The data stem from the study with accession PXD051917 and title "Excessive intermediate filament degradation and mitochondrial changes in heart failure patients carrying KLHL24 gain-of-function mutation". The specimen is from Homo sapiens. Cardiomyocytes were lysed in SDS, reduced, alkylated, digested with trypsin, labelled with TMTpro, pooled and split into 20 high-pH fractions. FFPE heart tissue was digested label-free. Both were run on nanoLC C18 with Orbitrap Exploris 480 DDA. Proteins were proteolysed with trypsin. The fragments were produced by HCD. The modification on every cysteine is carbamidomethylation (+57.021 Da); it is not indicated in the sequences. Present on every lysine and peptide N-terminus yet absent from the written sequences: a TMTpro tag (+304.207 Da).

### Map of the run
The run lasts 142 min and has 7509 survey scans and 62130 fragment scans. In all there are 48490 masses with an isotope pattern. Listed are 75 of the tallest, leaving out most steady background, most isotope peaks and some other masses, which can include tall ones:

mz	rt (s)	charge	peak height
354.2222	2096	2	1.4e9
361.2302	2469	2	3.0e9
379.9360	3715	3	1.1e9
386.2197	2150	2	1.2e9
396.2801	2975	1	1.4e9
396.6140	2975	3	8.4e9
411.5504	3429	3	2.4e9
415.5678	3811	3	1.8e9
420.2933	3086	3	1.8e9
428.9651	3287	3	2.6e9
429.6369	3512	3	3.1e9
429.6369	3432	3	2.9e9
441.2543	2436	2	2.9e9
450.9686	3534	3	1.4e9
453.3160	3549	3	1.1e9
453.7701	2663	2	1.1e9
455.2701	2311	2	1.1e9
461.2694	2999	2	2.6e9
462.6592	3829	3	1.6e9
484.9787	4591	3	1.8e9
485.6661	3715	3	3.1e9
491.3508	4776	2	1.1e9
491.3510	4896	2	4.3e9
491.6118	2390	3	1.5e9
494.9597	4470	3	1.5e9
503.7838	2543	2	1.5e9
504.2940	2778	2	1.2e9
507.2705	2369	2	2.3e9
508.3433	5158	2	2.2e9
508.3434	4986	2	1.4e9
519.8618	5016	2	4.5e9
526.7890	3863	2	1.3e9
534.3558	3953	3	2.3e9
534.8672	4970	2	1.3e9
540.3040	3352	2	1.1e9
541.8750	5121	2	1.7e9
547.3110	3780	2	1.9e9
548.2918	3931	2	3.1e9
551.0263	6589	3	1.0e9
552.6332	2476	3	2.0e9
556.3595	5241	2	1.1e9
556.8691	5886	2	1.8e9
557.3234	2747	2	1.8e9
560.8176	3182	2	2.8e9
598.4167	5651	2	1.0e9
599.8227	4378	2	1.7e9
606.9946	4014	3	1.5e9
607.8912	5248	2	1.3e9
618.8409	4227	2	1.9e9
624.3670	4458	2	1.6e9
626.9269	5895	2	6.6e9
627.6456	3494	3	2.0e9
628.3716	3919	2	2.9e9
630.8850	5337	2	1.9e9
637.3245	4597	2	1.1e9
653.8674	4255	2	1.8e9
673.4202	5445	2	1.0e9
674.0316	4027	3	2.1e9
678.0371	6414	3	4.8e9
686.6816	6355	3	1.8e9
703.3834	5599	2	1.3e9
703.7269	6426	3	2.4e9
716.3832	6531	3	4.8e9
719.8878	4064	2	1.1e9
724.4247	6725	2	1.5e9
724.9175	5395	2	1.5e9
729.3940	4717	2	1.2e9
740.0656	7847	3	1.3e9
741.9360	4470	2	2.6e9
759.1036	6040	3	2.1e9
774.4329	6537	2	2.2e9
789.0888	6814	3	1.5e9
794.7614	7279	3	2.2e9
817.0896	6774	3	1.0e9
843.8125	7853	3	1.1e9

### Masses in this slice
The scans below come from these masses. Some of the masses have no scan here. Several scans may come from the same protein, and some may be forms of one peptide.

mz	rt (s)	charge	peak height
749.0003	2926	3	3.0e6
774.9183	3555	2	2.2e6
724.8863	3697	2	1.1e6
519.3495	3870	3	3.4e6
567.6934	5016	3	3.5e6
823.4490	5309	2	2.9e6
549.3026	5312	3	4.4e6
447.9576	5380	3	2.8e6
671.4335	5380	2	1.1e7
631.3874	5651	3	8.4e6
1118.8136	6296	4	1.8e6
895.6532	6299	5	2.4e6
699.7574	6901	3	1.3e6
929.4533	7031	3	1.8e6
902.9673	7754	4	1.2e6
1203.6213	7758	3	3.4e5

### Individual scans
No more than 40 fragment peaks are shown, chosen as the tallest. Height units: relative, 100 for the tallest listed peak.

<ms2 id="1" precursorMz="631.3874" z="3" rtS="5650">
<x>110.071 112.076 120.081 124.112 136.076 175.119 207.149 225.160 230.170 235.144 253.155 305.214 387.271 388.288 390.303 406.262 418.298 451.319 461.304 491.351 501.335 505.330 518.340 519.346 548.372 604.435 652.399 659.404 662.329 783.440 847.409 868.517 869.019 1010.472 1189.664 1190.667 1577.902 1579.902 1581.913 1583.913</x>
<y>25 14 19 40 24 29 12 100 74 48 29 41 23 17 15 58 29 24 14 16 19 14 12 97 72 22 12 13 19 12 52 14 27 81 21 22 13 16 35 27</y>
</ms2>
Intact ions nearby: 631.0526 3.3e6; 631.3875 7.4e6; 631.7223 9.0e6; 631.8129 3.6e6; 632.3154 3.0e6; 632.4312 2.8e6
Putative IDs:
1) LSFMKEPK 0.99
Protein: Ankyrin-2 (ANK2, Q01484)
Fragment assignments:
F immonium 120.081
tag ion 305.214
a1 390.303
b1 418.298
y1 451.319
b2 505.330
y2 548.372
b3 652.399
y3-H2O 659.404
b4 783.440

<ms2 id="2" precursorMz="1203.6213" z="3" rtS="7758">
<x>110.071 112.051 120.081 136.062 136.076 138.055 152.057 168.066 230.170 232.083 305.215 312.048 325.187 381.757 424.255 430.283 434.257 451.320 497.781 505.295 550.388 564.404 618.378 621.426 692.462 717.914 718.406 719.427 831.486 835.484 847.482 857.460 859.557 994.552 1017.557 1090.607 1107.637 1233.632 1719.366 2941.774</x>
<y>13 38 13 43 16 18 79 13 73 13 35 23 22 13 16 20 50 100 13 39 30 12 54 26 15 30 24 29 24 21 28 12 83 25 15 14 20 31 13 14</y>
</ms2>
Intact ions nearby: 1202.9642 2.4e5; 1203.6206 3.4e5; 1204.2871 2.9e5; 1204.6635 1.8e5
Putative IDs:
1) EALTQFIEEESLSDYDRDAEASLAAVK 0.90
Protein: Ferry endosomal RAB5 effector complex subunit 3 (FERRY3, Q9NQ89)
Fragment assignments:
F immonium 120.081
Y immonium 136.076
tag ion 305.215
b1 434.257
y1 451.320
b2 505.295
y2 550.388
b3 618.378
y3 621.426
y4 692.462
y11²⁺ 717.914
b4 719.427
b5 847.482
b6 994.552
b7-NH3 1090.607
b7 1107.637

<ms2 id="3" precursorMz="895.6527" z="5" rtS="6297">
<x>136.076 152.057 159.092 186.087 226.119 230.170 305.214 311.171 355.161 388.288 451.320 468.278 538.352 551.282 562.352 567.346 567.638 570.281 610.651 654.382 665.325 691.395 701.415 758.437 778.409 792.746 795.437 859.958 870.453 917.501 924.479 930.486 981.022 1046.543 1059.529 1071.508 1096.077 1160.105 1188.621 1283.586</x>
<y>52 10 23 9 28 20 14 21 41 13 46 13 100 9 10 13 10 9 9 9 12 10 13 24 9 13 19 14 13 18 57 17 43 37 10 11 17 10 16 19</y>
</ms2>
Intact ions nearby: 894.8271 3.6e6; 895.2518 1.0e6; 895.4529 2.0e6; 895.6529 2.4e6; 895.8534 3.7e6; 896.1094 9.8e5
Putative IDs:
1) YVSSEGTEKEEIMVQGMPQEPVNIEEGDGYSK with an M+2 precursor 0.95
Protein: Ankyrin-2 (ANK2, Q01484)
Fragment assignments:
Y immonium 136.076
int QG 186.087
int PQ 226.119
tag ion 305.214
int PVN 311.171
int PQE 355.161
y1 451.320
b1 468.278
y2 538.352
int PQEPV 551.282
int EK 562.352
b2 567.346
b3 654.382
int PQEPVN 665.325
int EKE 691.395
y3 701.415
y4 758.437
b9²⁺ 795.437
b10²⁺ 859.958
b5 870.453
b11²⁺ 924.479
y6 930.486
b12²⁺ 981.022
b13²⁺ 1046.543
y7 1059.529
b14²⁺ 1096.077
b15²⁺ 1160.105
b16²⁺ 1188.621

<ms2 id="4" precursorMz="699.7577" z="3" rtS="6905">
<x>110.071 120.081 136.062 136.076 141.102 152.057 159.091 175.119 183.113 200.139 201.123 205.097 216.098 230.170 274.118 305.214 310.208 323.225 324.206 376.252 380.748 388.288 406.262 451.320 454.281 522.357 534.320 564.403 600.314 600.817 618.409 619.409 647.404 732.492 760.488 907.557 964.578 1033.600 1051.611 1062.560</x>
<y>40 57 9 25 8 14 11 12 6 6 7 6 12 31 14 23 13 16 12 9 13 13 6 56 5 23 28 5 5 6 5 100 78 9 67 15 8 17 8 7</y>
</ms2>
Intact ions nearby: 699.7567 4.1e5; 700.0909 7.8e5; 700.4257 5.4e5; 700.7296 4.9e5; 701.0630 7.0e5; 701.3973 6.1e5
Putative IDs:
1) TQLIFGSVTNIPAK 0.99
Protein: Anaphase-promoting complex subunit 1 (ANAPC1, Q9H1A4)
Fragment assignments:
F immonium 120.081
int VT-H2O 183.113
int VT 201.123
int FG 205.097
int TN 216.098
tag ion 305.214
y3²⁺ 310.208
b1 406.262
y1 451.320
y2 522.357
b2 534.320
y3 619.409
b3 647.404
y4 732.492
b4 760.488
b5 907.557
b6 964.578
b7-H2O 1033.600
b7 1051.611

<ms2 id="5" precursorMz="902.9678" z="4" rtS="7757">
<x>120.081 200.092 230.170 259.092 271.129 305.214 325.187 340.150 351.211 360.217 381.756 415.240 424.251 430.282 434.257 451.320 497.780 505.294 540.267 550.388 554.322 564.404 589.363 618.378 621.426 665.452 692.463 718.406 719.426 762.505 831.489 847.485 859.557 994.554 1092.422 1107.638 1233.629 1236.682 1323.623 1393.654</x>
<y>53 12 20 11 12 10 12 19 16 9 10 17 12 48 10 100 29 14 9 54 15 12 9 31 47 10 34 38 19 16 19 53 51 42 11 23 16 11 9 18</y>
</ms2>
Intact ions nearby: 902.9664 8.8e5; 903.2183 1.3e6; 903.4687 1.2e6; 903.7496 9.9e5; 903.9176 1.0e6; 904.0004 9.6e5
Same neutral mass as scan 2, in a different charge state and at about the same time. The peaks in common include scan 2's b4, b5, b6, b7, y1, y2, y3 and y4.
Putative IDs:
1) EALTQFIEEESLSDYDRDAEASLAAVK 0.99
Protein: Ferry endosomal RAB5 effector complex subunit 3 (FERRY3, Q9NQ89)
Fragment assignments:
F immonium 120.081
int EE 259.092
tag ion 305.214
b1 434.257
y1 451.320
b2 505.294
y2 550.388
b3 618.378
y3 621.426
y4 692.463
b4 719.426
b5 847.485
b6 994.554
b7 1107.638
b8 1236.682
b20²⁺ 1323.623
b22-H2O²⁺ 1393.654
Probably mixed in: AVNEIGESEPSLPLNVVIQDDEVPPTIK [z=4] - y2 564.404, b3 589.363, y3 665.452, b4 718.406, y4 762.505, b5 831.489, y5 859.557, b9 1233.629

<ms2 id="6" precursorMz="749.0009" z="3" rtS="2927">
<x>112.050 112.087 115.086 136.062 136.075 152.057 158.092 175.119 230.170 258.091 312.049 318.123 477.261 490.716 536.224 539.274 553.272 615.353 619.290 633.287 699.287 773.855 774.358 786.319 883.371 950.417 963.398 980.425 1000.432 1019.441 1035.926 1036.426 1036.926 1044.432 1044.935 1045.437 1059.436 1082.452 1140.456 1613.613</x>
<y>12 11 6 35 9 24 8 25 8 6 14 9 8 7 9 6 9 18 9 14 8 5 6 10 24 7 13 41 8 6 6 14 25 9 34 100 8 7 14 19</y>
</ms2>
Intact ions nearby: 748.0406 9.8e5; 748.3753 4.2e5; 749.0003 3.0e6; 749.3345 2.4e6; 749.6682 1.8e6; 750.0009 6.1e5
Putative IDs:
1) NGRPCSECPPSYGGSCR 0.99
Protein: Cysteine-rich secretory protein LCCL domain-containing 2 (CRISPLD2, Q9H0B8)
Fragment assignments:
R-NH3 immonium 112.087
Y immonium 136.075
y1-NH3 158.092
y1 175.119
int PC 258.091
y2-NH3 318.123
y9²⁺ 490.716
y5 536.224
b7²⁺ 553.272
b3-NH3 615.353
b8²⁺ 633.287
y6 699.287
b11²⁺ 773.855
b11²⁺ isotope 774.358
y7 786.319
y8 883.371
y9-NH3 963.398
y9 980.425
y10 1140.456
y14 1613.613

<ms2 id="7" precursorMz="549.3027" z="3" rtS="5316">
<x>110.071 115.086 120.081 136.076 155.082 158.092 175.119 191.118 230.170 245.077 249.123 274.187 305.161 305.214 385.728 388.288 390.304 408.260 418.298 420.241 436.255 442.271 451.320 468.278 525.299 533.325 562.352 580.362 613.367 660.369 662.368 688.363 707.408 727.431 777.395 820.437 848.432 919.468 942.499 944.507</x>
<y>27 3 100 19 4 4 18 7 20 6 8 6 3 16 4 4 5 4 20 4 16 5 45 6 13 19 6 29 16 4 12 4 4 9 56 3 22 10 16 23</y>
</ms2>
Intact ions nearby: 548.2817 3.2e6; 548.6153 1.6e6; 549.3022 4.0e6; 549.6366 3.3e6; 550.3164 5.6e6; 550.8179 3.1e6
Putative IDs:
1) LDEDAAFEK 0.99
Protein: Ankyrin-2 (ANK2, Q01484)
Fragment assignments:
F immonium 120.081
int DE 245.077
tag ion 305.214
a1 390.304
b1 418.298
y1 451.320
b2 533.325
y2-H2O 562.352
y2 580.362
b3 662.368
y3 727.431
b4 777.395
a5 820.437
b5 848.432
b6 919.468

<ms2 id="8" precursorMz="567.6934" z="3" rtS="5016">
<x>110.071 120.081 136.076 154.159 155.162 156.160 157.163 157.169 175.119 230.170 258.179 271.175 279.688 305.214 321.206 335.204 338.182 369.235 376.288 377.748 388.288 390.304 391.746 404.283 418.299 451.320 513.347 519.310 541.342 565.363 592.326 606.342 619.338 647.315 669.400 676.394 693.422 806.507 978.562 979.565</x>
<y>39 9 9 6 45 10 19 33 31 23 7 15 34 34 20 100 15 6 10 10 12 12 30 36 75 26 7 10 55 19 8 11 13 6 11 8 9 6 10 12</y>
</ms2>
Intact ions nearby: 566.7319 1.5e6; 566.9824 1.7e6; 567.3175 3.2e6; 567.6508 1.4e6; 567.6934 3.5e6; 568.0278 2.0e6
Putative IDs:
1) VHQLLLQNK 0.99
Protein: Carboxyl-terminal PDZ ligand of neuronal nitric oxide synthase protein (NOS1AP, O75052)
Fragment assignments:
H immonium 110.071
b2²⁺ 271.175
tag ion 305.214
b3²⁺ 335.204
a1 376.288
b4²⁺ 391.746
b1 404.283
y1 451.320
a2 513.347
b2 541.342
y2 565.363
b3 669.400
y3-NH3 676.394
y3 693.422
y4 806.507

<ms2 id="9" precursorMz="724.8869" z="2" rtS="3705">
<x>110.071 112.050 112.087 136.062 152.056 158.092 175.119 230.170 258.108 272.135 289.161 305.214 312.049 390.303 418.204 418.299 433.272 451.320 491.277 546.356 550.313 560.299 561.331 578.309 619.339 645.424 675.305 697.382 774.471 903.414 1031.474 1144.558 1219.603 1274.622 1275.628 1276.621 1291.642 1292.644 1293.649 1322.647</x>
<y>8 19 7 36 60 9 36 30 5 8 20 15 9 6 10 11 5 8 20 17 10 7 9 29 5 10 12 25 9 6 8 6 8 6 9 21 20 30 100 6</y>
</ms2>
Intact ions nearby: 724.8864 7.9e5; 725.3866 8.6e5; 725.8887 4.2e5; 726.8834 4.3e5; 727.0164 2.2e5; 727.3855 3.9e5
Putative IDs:
1) LQVEQEENR 0.99
Protein: Anaphase-promoting complex subunit 1 (ANAPC1, Q9H1A4)
Fragment assignments:
R-NH3 immonium 112.087
y1-NH3 158.092
y1 175.119
y2-NH3 272.135
y2 289.161
tag ion 305.214
a1 390.303
y3 418.204
b1 418.299
b2 546.356
b3 645.424
y5 675.305
b4 774.471
y7 903.414
y8 1031.474

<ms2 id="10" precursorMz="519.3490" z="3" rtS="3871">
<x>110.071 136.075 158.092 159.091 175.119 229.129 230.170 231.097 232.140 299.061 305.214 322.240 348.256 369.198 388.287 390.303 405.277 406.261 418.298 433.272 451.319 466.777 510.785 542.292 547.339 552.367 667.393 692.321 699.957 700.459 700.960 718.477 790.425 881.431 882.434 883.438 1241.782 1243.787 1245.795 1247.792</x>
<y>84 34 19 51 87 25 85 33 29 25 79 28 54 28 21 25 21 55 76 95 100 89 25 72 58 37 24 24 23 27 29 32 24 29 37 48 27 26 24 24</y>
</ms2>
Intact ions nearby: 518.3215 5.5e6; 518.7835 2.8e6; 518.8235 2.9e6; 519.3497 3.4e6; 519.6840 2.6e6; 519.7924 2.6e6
Putative IDs: unknown

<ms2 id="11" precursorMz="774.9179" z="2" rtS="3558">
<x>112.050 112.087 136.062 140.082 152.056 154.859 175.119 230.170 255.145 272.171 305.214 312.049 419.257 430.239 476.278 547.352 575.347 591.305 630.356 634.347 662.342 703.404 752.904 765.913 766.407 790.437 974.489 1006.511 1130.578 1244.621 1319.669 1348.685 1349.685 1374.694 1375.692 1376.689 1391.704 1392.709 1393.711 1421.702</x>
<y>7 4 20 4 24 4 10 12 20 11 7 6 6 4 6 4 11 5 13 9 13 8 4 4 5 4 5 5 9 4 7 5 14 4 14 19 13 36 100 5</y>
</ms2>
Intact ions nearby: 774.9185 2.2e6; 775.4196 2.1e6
Putative IDs:
1) NGVQSESLGTPR 0.99
Protein: Cysteine-rich secretory protein LCCL domain-containing 2 (CRISPLD2, Q9H0B8)
Fragment assignments:
R-NH3 immonium 112.087
y1 175.119
y2-NH3 255.145
y2 272.171
tag ion 305.214
b1 419.257
y4 430.239
b2 476.278
a3 547.352
b3 575.347
y6 630.356
b4 703.404
p-H2O²⁺ 765.913
p-NH3²⁺ 766.407
b5 790.437
y9 974.489
b7 1006.511
y11 1130.578

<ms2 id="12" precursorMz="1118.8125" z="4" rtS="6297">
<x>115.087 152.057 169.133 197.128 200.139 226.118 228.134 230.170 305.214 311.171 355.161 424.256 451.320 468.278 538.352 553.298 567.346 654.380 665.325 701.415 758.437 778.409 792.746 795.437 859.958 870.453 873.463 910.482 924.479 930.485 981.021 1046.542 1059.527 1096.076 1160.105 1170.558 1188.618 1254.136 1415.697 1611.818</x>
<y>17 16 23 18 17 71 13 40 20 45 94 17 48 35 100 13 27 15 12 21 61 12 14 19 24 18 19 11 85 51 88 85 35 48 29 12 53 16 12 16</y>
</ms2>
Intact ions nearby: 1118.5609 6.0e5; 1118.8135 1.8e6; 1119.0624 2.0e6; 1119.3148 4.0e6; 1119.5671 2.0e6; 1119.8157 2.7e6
Putative IDs:
1) YVSSEGTEKEEIMVQGMPQEPVNIEEGDGYSK 0.99
Protein: Ankyrin-2 (ANK2, Q01484)
Fragment assignments:
int PV-CO 169.133
int PV 197.128
int VQ-CO 200.139
int PQ 226.118
int VQ 228.134
tag ion 305.214
int PVN 311.171
int PQE 355.161
int PVNI 424.256
y1 451.320
b1 468.278
y2 538.352
int PVNIE 553.298
b2 567.346
b3 654.380
int PQEPVN 665.325
y3 701.415
y4 758.437
b9²⁺ 795.437
b10²⁺ 859.958
b5 870.453
y5 873.463
b11²⁺ 924.479
y6 930.485
b12²⁺ 981.021
b13²⁺ 1046.542
y7 1059.527
b14²⁺ 1096.076
b15²⁺ 1160.105
y8-H2O 1170.558
b16²⁺ 1188.618
b17²⁺ 1254.136
y10 1415.697
y12 1611.818

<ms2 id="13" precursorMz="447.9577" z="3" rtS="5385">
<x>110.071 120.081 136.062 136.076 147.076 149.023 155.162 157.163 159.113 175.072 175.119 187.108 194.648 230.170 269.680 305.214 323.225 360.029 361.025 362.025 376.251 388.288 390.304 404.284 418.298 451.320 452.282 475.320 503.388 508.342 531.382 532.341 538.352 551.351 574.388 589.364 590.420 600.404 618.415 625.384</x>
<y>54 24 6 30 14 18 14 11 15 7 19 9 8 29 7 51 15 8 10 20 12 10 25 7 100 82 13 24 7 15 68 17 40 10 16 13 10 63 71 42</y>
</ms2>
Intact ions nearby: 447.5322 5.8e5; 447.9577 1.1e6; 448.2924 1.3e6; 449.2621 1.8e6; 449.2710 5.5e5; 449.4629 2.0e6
Putative IDs:
1) LLSVSSK 0.99
Protein: Ubiquitin carboxyl-terminal hydrolase 47 (USP47, Q96K76)
Fragment assignments:
int SS-CO 147.076
int SV-CO 159.113
int SS 175.072
int SV 187.108
y2²⁺ 269.680
tag ion 305.214
a1 390.304
b1 418.298
y1 451.320
a2 503.388
b2 531.382
y2 538.352
a3 590.420
b3-H2O 600.404
b3 618.415
y3 625.384

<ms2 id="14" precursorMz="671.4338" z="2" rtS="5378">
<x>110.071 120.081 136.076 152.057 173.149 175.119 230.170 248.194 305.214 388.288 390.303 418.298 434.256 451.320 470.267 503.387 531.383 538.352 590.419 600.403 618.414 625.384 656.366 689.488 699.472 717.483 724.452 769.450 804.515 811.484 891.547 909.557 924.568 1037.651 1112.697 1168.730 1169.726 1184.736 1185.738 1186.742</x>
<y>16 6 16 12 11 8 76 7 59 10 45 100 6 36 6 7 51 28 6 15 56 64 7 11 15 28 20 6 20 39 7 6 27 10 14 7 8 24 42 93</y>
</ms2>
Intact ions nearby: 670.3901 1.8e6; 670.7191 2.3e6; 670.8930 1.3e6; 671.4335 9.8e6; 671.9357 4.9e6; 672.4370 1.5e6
Same neutral mass as scan 13, in a different charge state and at about the same time. Recurring here: scan 13's b1, b2, b3, y1, y2 and y3.
Putative IDs:
1) LLSVSSK 0.99
Protein: Ubiquitin carboxyl-terminal hydrolase 47 (USP47, Q96K76)
Fragment assignments:
tag ion 305.214
a1 390.303
b1 418.298
y1 451.320
a2 503.387
b2 531.383
y2 538.352
a3 590.419
b3-H2O 600.403
b3 618.414
y3 625.384
a4 689.488
b4-H2O 699.472
b4 717.483
y4 724.452
b5 804.515
y5 811.484
b6 891.547
y6 924.568

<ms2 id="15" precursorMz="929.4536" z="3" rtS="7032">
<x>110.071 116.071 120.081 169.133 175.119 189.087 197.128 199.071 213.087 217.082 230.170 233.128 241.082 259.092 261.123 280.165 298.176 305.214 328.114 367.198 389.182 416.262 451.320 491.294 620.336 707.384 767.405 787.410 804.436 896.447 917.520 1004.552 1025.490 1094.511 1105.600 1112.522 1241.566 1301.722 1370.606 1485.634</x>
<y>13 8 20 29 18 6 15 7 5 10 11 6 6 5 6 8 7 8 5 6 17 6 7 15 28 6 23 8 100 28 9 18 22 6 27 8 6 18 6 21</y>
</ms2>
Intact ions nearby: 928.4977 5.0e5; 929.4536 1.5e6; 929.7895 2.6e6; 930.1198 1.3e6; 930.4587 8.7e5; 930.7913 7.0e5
Putative IDs:
1) WEFEESEEDPVTSIPYQLQR 0.99
Protein: Ubiquitin carboxyl-terminal hydrolase 47 (USP47, Q96K76)
Fragment assignments:
F immonium 120.081
int PV-CO 169.133
y1 175.119
int TS 189.087
int PV 197.128
int ES-H2O 199.071
int DP 213.087
int ES 217.082
int PY-CO 233.128
int EE-H2O 241.082
int EE 259.092
int PY 261.123
int PVT-H2O 280.165
int PVT 298.176
tag ion 305.214
int PYQ 389.182
y3 416.262
b1 491.294
b2 620.336
y5 707.384
b3 767.405
y6-NH3 787.410
y6 804.436
b4 896.447
y7 917.520
y8 1004.552
b5 1025.490
b6-H2O 1094.511
y9 1105.600
b6 1112.522
b7 1241.566
y11 1301.722
b8 1370.606
b9 1485.634

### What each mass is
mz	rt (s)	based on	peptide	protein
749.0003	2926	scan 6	NGRPCSECPPSYGGSCR	CRISPLD2
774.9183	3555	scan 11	NGVQSESLGTPR	CRISPLD2
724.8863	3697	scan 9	LQVEQEENR	ANAPC1
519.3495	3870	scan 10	unassigned	-
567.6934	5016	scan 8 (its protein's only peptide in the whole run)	VHQLLLQNK	NOS1AP (rests on one peptide)
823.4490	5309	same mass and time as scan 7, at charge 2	LDEDAAFEK	ANK2
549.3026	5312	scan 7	LDEDAAFEK	ANK2
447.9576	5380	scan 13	LLSVSSK	USP47
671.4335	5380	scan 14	LLSVSSK	USP47
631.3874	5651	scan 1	LSFMKEPK	ANK2
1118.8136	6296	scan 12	YVSSEGTEKEEIMVQGMPQEPVNIEEGDGYSK	ANK2
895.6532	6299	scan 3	YVSSEGTEKEEIMVQGMPQEPVNIEEGDGYSK with an M+2 precursor	ANK2
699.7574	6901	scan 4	TQLIFGSVTNIPAK	ANAPC1
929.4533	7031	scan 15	WEFEESEEDPVTSIPYQLQR	USP47
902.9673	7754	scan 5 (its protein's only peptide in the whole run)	EALTQFIEEESLSDYDRDAEASLAAVK	FERRY3 (rests on one peptide)
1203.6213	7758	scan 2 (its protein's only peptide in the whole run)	EALTQFIEEESLSDYDRDAEASLAAVK	FERRY3 (rests on one peptide)

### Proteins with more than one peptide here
- Scans 1, 3, 7 and 12: 3 peptides of Ankyrin-2 (ANK2, Q01484). These scans cover residues 1428-1435, 3862-3870 and 3907-3938 of its 3957 residues.
- Scans 4 and 9: 2 peptides of Anaphase-promoting complex subunit 1 (ANAPC1, Q9H1A4). These scans cover residues 464-477 and 906-914 of its 1944 residues.
- Scans 6 and 11: 2 peptides of Cysteine-rich secretory protein LCCL domain-containing 2 (CRISPLD2, Q9H0B8). These scans cover residues 214-230 and 474-485 of its 497 residues.
- Scans 13, 14 and 15: 2 peptides of Ubiquitin carboxyl-terminal hydrolase 47 (USP47, Q96K76). These scans cover residues 219-238 and 773-779 of its 1375 residues.